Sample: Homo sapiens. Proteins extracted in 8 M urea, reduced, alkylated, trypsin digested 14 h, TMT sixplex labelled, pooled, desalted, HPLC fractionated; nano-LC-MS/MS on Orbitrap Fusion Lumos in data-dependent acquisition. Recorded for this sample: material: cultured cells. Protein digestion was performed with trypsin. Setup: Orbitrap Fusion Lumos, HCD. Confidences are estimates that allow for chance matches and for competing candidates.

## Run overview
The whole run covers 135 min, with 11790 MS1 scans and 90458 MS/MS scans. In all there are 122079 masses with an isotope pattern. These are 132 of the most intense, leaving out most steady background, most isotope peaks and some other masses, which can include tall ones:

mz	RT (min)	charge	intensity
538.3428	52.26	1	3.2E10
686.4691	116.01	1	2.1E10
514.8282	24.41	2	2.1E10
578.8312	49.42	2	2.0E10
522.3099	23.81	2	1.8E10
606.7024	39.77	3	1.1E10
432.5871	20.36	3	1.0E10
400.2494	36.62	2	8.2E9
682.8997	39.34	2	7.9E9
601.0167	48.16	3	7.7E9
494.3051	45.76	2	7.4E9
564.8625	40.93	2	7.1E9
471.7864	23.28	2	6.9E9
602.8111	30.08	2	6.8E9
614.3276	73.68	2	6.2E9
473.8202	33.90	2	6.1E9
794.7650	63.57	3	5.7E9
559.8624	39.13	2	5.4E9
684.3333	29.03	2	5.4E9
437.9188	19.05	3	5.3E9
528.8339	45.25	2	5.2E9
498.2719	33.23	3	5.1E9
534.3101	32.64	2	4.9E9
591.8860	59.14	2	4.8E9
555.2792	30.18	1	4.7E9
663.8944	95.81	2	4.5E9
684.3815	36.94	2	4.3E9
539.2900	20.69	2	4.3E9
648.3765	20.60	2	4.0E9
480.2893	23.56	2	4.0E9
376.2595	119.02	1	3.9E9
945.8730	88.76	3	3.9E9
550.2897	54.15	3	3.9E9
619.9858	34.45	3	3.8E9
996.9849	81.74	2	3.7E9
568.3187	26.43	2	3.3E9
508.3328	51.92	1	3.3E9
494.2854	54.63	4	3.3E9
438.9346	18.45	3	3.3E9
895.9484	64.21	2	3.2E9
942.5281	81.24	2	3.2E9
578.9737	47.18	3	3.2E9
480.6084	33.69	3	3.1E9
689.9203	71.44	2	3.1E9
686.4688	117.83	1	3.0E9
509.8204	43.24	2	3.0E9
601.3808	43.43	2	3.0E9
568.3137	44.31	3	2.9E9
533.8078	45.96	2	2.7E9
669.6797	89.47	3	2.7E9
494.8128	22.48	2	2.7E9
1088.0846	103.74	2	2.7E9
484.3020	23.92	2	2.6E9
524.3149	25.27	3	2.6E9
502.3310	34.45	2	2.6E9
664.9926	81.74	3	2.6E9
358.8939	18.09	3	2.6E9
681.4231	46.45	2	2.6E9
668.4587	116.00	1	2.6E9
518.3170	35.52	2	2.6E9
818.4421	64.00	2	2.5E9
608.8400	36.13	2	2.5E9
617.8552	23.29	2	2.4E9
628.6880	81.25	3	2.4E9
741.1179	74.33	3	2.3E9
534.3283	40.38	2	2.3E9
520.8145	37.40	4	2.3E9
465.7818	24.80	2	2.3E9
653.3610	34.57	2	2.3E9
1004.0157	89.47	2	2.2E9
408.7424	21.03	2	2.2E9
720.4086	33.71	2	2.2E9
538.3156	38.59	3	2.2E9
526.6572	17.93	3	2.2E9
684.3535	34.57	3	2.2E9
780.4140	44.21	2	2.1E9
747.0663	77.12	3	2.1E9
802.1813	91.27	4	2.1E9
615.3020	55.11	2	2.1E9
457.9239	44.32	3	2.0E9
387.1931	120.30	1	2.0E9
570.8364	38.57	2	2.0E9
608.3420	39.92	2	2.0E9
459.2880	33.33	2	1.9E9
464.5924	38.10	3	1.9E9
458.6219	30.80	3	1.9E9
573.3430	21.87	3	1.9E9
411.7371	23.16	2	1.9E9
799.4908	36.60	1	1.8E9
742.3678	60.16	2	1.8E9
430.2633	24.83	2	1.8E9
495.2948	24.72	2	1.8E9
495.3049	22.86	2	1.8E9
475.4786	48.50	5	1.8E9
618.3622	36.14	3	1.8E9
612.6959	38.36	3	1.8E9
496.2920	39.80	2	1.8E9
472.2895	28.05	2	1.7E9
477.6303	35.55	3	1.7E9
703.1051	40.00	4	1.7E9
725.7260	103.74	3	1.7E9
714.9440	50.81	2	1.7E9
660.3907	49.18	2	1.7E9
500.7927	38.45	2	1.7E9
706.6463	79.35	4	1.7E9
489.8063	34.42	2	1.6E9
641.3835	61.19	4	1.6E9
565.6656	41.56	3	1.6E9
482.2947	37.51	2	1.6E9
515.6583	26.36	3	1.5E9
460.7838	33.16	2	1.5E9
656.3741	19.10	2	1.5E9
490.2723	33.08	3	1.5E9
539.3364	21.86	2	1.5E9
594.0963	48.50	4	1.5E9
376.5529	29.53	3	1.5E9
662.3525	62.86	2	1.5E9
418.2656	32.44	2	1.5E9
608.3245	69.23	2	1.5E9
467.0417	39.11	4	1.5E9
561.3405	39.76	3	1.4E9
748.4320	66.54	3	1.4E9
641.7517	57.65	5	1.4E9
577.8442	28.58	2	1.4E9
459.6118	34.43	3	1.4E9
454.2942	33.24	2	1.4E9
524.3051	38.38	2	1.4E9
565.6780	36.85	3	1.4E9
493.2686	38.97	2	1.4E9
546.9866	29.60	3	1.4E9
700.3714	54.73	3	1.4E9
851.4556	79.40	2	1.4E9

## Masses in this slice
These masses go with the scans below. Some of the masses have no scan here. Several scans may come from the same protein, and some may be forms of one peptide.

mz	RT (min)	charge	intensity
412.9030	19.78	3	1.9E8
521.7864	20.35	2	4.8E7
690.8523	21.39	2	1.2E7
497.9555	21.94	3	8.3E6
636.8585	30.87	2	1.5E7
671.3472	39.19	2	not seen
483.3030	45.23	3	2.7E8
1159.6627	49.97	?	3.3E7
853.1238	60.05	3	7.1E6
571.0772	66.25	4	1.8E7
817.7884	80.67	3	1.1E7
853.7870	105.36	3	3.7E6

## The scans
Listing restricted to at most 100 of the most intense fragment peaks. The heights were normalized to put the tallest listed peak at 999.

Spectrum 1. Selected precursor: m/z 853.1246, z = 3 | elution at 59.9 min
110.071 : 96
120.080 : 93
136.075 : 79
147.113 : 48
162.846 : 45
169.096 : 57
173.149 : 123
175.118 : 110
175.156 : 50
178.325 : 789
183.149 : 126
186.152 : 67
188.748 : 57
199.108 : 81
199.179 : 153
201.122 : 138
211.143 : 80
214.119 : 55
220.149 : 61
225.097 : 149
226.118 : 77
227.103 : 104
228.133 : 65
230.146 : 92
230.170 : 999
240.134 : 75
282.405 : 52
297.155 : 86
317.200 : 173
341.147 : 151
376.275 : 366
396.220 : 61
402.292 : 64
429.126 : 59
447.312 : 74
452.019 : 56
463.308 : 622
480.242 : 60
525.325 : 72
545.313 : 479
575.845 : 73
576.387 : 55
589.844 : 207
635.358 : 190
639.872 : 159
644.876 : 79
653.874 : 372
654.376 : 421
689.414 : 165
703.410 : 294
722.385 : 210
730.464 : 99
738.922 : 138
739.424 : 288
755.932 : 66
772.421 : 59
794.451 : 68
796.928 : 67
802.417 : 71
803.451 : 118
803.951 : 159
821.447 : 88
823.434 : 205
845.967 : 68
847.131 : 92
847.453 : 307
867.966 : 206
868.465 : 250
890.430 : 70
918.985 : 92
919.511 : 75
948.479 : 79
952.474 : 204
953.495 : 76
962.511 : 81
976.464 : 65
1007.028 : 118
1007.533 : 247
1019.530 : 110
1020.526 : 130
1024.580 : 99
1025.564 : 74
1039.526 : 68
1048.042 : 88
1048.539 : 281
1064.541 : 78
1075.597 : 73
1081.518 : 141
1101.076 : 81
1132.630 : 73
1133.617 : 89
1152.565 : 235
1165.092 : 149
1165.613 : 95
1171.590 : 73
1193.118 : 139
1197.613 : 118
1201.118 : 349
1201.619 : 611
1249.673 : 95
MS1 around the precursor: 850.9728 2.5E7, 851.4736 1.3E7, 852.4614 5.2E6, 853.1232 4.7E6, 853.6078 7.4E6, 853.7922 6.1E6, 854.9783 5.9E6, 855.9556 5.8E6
Candidates, best first:
- (tmt)-SLDFK(tmt)EQVAEETSGDSK(tmt): 0.99
Matched peaks: 120.080 imm(F) | 230.170 intact tag | 317.200 b1 | 376.275 y1 | 402.292 a2 | 463.308 y2 | 525.325 b5^2 | 545.313 b3 | 589.844 b6^2 | 635.358 y4 | 644.876 b7-18^2 | 653.874 b7^2 | 654.376 b7^2+i | 703.410 b8^2 | 722.385 y5 | 738.922 b9^2 | 794.451 b10-18^2 | 803.451 b10^2 | 803.951 b10^2+i | 823.434 y6 | 847.131 precursor-18^3 | 847.453 precursor-17^3 | 867.966 b11^2 | 868.465 b11^2+i | 952.474 y7 | 953.495 b13-17^2 | 1007.028 y14^2 | 1007.533 y14^2+i | 1039.526 b15-17^2 | 1048.042 b15^2 | 1064.541 y15^2 | 1081.518 y8 | 1152.565 y9

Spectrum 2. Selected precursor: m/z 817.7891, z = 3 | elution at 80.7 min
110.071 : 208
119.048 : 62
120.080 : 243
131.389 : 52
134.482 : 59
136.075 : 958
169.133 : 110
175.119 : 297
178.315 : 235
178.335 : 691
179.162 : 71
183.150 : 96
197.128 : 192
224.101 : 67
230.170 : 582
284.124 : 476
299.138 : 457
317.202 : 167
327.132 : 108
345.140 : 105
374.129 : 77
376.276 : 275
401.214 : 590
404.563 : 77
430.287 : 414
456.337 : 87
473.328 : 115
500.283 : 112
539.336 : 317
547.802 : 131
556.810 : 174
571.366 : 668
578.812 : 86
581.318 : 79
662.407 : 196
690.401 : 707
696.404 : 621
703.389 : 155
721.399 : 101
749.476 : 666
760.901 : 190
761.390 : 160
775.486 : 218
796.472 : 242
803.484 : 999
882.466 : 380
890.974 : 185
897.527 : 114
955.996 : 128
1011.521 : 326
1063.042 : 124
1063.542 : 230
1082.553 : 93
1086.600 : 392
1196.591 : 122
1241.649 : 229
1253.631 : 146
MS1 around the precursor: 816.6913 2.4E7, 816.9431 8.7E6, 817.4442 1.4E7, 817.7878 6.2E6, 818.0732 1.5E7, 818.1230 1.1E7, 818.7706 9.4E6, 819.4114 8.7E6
Candidates, best first:
- (tmt)-LLDPQTNTEIANYPIYK(tmt): 0.95
Matched peaks: 136.075 imm(Y) | 230.170 intact tag | 327.132 int. NTE-18 | 345.140 int. NTE | 376.276 y1 | 456.337 b2 | 539.336 y2 | 571.366 b3 | 749.476 y4 | 796.472 b5 | 897.527 b6 | 1241.649 b9

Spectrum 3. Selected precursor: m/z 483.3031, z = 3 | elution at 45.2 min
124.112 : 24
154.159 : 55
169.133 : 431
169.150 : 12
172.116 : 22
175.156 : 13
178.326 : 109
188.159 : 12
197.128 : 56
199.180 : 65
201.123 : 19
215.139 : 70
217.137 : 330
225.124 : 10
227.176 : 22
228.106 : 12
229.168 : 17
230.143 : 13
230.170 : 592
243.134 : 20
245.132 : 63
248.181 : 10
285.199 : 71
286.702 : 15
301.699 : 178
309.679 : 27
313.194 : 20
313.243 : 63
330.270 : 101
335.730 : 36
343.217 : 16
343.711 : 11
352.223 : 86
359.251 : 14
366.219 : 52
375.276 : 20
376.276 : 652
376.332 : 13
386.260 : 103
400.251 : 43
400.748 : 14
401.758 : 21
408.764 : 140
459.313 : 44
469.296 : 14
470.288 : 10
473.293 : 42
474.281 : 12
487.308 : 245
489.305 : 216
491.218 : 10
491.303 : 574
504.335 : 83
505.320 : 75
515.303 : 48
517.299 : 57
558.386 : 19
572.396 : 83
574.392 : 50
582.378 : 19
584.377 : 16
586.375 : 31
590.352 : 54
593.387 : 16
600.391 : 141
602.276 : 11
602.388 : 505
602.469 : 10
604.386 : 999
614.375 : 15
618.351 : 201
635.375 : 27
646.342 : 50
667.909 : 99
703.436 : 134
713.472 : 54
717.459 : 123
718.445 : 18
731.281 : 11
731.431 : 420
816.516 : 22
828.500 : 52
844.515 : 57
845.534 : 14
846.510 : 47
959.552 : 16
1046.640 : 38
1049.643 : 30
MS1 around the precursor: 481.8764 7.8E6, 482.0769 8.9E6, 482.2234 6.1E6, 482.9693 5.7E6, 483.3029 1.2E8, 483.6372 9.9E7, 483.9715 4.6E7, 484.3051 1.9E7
Candidates, best first:
- (tmt)-GVTLFPIDK(tmt): 0.35
- (tmt)-GVTLFPDIK(tmt): 0.25
- something unlisted: 0.40
Matched peaks under the best match: 230.170 intact tag | 359.251 y1-17 | 376.276 y1 | 386.260 b2 | 459.313 a3 | 469.296 b3-18 | 473.293 y2-18 | 474.281 y2-17 | 487.308 b3 | 491.303 y2 | 572.396 a4 | 582.378 b4-18 | 586.375 y3-18 | 600.391 b4 | 604.386 y3 | 816.516 a6 | 844.515 b6

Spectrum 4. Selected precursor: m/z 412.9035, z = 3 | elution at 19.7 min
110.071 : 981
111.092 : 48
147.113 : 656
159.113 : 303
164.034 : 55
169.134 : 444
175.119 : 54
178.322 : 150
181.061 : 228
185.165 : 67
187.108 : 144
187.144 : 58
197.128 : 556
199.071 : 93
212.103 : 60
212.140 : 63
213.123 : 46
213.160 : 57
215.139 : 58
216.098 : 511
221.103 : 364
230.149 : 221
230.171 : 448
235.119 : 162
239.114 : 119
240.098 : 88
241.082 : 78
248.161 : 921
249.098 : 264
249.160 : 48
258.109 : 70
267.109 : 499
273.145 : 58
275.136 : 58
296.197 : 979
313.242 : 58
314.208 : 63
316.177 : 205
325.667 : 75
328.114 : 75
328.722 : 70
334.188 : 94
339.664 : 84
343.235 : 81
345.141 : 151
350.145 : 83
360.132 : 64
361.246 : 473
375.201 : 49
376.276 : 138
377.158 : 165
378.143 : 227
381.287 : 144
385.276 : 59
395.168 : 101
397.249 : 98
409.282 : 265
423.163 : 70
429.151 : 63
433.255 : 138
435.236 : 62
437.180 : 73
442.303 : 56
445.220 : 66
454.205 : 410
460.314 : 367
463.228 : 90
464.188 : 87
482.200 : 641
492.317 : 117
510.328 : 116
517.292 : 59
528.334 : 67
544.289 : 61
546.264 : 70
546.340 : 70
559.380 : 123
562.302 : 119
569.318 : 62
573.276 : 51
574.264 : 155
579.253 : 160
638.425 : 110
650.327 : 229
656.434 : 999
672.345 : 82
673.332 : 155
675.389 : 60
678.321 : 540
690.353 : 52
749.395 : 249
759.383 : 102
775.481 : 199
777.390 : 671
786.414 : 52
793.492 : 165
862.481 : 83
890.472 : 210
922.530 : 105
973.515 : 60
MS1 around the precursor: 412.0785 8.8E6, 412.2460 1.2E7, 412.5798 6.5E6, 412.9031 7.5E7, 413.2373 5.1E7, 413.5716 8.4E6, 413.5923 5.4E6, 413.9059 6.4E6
Candidates, best first: unknown

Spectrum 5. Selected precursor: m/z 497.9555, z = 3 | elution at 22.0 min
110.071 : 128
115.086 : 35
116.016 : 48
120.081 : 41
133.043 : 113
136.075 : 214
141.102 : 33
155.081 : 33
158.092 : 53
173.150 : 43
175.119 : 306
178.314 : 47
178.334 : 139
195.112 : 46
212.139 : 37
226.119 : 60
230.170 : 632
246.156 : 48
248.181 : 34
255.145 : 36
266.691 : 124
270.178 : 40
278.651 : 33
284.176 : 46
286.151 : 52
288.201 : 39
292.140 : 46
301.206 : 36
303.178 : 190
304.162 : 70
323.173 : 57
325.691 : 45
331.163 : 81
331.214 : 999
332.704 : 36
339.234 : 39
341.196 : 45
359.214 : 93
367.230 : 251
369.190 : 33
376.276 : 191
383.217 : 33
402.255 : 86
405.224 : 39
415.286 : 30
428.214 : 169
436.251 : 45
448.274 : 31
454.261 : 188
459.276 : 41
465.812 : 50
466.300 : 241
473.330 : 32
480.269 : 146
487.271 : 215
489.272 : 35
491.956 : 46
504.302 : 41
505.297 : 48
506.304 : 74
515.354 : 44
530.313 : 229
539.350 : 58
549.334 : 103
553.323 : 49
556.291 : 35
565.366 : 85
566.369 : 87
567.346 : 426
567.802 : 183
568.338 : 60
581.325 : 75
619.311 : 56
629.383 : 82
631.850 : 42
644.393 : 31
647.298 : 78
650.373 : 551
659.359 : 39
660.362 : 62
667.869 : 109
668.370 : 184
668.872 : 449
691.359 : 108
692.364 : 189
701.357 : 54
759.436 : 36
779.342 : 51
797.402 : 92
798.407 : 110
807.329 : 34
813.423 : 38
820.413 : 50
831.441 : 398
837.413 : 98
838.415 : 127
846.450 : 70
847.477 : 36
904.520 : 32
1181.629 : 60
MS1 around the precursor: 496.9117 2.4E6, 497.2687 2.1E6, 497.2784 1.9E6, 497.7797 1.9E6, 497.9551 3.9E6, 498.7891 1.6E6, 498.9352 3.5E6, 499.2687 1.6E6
Candidates, best first:
- (tmt)-TAQVSDERK(tmt): 0.99
Matched peaks: 230.170 intact tag | 266.691 y2^2 | 331.214 b1 | 376.276 y1 | 402.255 b2 | 491.956 precursor-18^3 | 515.354 y2-17 | 530.313 b3 | 581.325 y8^2 | 629.383 b4 | 644.393 y3-17 | 813.423 b6-18 | 831.441 b6 | 846.450 y5-17

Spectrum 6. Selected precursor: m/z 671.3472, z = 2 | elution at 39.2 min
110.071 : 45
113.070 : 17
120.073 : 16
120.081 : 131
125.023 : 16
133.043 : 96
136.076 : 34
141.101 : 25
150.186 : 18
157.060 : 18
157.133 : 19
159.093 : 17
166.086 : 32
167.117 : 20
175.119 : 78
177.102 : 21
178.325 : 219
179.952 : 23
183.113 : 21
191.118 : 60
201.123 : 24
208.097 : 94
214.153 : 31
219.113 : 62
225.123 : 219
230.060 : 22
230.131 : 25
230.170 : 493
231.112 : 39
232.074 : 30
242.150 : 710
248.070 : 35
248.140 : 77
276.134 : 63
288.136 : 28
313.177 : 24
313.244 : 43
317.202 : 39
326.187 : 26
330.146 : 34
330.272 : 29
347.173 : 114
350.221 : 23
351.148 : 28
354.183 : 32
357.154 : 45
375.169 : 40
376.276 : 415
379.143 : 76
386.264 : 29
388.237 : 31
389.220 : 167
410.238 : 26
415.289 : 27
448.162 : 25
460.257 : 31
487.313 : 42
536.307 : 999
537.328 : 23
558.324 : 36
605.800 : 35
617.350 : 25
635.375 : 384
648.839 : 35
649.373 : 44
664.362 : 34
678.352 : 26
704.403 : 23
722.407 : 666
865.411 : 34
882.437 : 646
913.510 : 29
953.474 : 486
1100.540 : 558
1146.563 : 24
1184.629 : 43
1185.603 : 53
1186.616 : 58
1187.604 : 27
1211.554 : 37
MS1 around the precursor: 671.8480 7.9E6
Candidates, best first:
- IQFAC(cam)SVC(cam)K(tmt): 0.99
Matched peaks: 120.081 imm(F) | 133.043 imm(C(cam)) | 191.118 int. FA-28 | 214.153 a2 | 219.113 int. FA | 225.123 b2-17 | 230.060 int. C(cam)S-18 | 230.170 intact tag | 232.074 int. AC(cam) | 242.150 b2 | 248.070 int. C(cam)S | 248.140 int. QF-28 | 276.134 int. QF | 347.173 int. QFA | 376.276 y1 | 379.143 int. FAC(cam) | 389.220 b3 | 460.257 b4 | 536.307 y2 | 605.800 y8-18^2 | 635.375 y3 | 704.403 y4-18 | 722.407 y4 | 865.411 y5-17 | 882.437 y5 | 953.474 y6 | 1100.540 y7

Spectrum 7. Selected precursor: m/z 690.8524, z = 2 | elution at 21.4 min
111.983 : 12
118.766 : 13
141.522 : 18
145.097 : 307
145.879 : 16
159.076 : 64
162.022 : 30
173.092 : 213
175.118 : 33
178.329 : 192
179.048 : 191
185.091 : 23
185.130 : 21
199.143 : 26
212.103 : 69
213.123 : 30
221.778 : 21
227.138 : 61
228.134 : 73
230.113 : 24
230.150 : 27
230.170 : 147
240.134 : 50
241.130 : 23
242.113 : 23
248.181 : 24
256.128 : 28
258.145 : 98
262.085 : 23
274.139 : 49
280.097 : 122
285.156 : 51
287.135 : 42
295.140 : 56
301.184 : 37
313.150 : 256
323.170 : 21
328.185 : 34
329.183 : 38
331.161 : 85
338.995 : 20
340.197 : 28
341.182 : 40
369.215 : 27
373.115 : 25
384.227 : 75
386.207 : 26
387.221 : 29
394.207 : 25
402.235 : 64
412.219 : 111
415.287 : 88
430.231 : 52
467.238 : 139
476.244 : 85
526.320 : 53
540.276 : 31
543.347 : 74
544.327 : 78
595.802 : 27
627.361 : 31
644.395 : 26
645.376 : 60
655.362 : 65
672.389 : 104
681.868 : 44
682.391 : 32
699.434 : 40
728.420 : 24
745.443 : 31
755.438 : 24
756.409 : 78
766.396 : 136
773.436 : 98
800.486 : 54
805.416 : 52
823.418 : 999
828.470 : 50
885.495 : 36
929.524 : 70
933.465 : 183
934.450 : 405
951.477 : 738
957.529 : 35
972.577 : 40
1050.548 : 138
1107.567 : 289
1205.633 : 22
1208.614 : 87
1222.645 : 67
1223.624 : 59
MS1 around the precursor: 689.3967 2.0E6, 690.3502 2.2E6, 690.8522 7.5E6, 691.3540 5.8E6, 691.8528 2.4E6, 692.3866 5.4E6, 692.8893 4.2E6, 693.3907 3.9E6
Candidates, best first:
- TATGVQGK(tmt)ETC(cam): 0.99
Matched peaks: 145.097 a2 | 159.076 int. TG | 173.092 b2 | 179.048 y1 | 212.103 int. ATG-18 | 228.134 int. VQ | 230.113 int. ATG | 230.170 intact tag | 240.134 int. TGV-18 | 256.128 b3-18 | 258.145 int. TGV | 262.085 y2-18 | 274.139 b3 | 280.097 y2 | 285.156 int. GVQ | 313.150 b4-18 | 329.183 int. ATGV | 331.161 b4 | 402.235 a5 | 412.219 y5^2 | 415.287 int. GK(tmt) | 430.231 b5 | 467.238 y6-18^2 | 476.244 y6^2 | 526.320 int. GK(tmt)E-18 | 540.276 b6-18 | 543.347 int. QGK(tmt) | 544.327 int. GK(tmt)E | 595.802 y9-18^2 | 645.376 int. GK(tmt)ET | 672.389 int. QGK(tmt)E | 766.396 y4 | 805.416 y5-18 | 823.418 y5 | 933.465 y6-18 | 934.450 y6-17 | 951.477 y6 | 972.577 b8 | 1050.548 y7 | 1107.567 y8 | 1208.614 y9

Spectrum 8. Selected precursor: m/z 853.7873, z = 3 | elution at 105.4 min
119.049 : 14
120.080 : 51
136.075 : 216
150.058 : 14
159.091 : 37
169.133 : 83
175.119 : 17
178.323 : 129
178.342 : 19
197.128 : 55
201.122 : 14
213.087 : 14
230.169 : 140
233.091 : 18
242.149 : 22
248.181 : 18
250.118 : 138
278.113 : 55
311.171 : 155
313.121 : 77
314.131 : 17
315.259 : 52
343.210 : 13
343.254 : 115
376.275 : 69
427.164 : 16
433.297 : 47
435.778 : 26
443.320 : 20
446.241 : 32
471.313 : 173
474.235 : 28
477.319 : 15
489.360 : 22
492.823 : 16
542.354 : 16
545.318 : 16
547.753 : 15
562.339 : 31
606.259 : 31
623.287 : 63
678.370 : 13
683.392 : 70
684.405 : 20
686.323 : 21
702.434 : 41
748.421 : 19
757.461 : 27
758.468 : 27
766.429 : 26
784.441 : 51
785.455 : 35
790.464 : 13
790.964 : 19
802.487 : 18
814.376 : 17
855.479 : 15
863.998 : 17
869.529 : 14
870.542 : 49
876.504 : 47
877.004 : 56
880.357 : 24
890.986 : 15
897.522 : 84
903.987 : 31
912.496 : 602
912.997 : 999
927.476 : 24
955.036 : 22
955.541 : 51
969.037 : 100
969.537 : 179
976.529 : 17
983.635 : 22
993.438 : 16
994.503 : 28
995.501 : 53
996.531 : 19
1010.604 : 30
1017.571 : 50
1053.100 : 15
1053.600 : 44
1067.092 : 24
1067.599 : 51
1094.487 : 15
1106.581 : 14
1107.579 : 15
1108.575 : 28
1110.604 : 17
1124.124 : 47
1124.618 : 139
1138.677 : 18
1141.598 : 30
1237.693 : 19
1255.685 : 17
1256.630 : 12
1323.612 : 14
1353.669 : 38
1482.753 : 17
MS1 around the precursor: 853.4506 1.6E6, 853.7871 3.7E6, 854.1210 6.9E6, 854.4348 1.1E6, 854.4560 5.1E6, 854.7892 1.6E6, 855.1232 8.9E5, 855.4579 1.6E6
Candidates, best first:
- (tmt)-IQPDTIIQVWREDIPVNYM: 0.99
Matched peaks: 136.075 imm(Y) | 150.058 y1 | 159.091 imm(W) | 230.169 intact tag | 311.171 int. PVN | 313.121 y2 | 315.259 a1 | 343.254 b1 | 427.164 y3 | 443.320 a2 | 471.313 b2 | 474.235 int. PVNY | 606.259 y5-17 | 623.287 y5 | 683.392 b4 | 766.429 b5-18 | 784.441 b5 | 790.464 b11^2 | 790.964 b11^2+i | 869.529 a6 | 897.522 b6 | 903.987 b13-17^2 | 912.496 b13^2 | 912.997 b13^2+i | 969.037 b14^2 | 969.537 b14^2+i | 1010.604 b7 | 1017.571 b15^2 | 1067.092 b16^2 | 1067.599 b16^2+i | 1124.124 b17^2 | 1138.677 b8

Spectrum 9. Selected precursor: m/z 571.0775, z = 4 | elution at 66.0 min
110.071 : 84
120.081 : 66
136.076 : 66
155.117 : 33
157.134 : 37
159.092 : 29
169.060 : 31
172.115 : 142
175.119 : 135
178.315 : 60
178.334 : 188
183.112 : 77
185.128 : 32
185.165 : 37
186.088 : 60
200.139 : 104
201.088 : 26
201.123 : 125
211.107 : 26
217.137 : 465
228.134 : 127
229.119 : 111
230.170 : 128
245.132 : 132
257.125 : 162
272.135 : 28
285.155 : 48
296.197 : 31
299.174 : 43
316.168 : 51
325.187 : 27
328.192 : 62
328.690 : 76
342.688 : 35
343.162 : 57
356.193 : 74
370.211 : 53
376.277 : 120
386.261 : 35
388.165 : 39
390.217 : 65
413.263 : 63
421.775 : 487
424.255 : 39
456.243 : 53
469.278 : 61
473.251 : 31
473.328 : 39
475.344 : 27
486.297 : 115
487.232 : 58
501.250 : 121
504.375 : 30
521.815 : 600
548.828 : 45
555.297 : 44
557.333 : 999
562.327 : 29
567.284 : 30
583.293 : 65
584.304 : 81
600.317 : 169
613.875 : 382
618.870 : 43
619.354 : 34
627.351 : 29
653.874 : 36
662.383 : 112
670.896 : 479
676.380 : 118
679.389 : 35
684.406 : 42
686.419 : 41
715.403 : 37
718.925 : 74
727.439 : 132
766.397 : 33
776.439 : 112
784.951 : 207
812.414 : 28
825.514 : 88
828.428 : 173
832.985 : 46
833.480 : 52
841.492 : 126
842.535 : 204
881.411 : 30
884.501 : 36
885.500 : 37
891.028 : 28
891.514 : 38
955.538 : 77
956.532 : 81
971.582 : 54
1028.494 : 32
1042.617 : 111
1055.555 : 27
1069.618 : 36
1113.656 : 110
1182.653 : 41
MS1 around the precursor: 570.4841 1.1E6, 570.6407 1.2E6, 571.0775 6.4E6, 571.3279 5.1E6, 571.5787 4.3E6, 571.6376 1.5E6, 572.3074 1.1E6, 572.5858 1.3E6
Candidates, best first: unknown

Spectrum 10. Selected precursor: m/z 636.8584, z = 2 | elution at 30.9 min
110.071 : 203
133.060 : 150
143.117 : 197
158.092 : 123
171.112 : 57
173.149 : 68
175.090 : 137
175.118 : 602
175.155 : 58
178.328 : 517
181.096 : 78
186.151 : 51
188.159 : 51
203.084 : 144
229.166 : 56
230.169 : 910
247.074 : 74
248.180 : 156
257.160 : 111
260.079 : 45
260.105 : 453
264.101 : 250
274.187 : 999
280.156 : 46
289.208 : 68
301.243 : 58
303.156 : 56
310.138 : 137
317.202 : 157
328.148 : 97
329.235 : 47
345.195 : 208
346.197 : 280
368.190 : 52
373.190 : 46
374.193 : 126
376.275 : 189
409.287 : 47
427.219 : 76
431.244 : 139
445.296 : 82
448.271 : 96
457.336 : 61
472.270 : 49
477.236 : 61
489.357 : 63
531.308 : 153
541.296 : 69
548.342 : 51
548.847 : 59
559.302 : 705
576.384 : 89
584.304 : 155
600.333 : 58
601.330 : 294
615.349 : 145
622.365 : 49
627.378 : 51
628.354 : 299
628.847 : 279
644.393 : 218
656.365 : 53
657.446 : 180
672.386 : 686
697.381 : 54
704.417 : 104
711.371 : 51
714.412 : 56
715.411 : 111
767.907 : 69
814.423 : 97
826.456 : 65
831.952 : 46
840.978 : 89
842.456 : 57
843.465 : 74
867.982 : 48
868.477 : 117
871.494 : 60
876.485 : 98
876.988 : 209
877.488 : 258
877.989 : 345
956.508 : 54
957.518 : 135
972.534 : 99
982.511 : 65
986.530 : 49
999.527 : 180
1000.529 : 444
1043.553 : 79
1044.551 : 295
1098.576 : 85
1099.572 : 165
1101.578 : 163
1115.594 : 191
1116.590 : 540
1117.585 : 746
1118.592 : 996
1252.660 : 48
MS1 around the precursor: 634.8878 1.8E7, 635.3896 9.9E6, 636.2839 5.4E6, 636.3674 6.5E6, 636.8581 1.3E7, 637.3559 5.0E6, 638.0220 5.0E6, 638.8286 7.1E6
Candidates, best first:
- (tmt)-SNQIPTEVR: 0.99
Matched peaks: 158.092 y1-17 | 175.118 y1 | 230.169 intact tag | 257.160 y2-17 | 274.187 y2 | 289.208 a1 | 310.138 int. PTE-18 | 317.202 b1 | 328.148 int. PTE | 427.219 int. PTEV | 431.244 b2 | 531.308 a3 | 541.296 b3-18 | 559.302 b3 | 584.304 y5-17 | 601.330 y5 | 644.393 a4 | 672.386 b4 | 697.381 y6-17 | 714.412 y6 | 956.508 y8 | 982.511 b7-17 | 999.527 b7

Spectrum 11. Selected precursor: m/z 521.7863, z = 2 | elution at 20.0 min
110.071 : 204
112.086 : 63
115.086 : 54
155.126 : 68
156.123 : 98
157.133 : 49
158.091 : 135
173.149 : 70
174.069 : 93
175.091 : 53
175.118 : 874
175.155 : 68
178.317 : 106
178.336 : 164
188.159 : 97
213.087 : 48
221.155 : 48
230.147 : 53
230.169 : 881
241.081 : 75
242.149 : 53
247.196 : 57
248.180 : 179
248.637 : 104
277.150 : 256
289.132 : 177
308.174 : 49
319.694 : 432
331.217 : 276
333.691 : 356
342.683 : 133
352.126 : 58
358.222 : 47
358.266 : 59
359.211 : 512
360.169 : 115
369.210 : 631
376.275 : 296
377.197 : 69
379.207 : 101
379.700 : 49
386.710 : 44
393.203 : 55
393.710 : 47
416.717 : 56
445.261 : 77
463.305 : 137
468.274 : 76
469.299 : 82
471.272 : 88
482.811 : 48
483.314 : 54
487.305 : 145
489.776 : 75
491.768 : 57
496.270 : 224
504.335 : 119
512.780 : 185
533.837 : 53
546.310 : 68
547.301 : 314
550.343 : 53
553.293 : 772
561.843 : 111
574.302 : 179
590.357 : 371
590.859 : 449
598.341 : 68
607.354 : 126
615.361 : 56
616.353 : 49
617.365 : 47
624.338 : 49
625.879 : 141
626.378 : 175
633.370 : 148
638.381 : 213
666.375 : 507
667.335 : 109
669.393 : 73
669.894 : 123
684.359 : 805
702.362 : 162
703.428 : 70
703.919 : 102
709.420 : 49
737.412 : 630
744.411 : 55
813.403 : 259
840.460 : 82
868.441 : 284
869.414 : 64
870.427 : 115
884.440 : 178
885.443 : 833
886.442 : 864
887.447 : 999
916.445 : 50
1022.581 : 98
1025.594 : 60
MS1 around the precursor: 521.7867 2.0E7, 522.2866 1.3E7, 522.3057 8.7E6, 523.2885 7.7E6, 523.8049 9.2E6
Candidates, best first:
- (tmt)-EHGIAMR: 0.95
Matched peaks: 110.071 imm(H) | 112.086 imm(R-17) | 158.091 y1-17 | 175.118 y1 | 230.169 intact tag | 242.149 int. GIA | 289.132 y2-17 | 308.174 int. HGI | 331.217 a1 | 333.691 b4^2 | 342.683 y6^2 | 359.211 b1 | 360.169 y3-17 | 369.210 b5^2 | 377.197 y3 | 379.207 int. HGIA | 468.274 a2 | 496.270 b2 | 512.780 precursor-18^2 | 547.301 y5 | 553.293 b3 | 638.381 a4 | 666.375 b4 | 667.335 y6-17 | 684.359 y6 | 709.420 a5 | 737.412 b5

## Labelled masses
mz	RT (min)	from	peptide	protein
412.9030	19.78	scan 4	unknown	-
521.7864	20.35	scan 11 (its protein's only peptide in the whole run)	(tmt)-EHGIAMR	CMC2 (rests on one peptide)
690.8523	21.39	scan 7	TATGVQGK(tmt)ETC(cam)	RABGAP1
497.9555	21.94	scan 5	(tmt)-TAQVSDERK(tmt)	RFC1
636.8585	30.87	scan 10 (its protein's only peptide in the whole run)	(tmt)-SNQIPTEVR	FUNDC2 (rests on one peptide)
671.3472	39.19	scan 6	IQFAC(cam)SVC(cam)K(tmt)	AKAP8
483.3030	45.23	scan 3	(tmt)-GVTLFPIDK(tmt) (only a guess)	-
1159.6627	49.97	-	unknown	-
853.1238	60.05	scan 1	(tmt)-SLDFK(tmt)EQVAEETSGDSK(tmt)	RFC1
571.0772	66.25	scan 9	unknown	-
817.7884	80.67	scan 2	(tmt)-LLDPQTNTEIANYPIYK(tmt)	RABGAP1
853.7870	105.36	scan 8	(tmt)-IQPDTIIQVWREDIPVNYM	HEXA

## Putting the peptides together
- Scans 1 and 5: 2 peptides of Replication factor C subunit 1 (RFC1, P35251). These scans cover residues 272-280 and 552-568 of its 1148 residues.
- Scans 2 and 7: 2 peptides of Rab GTPase-activating protein 1 (RABGAP1, Q9Y3P9). These scans cover residues 198-214 and 1059-1069 of its 1069 residues.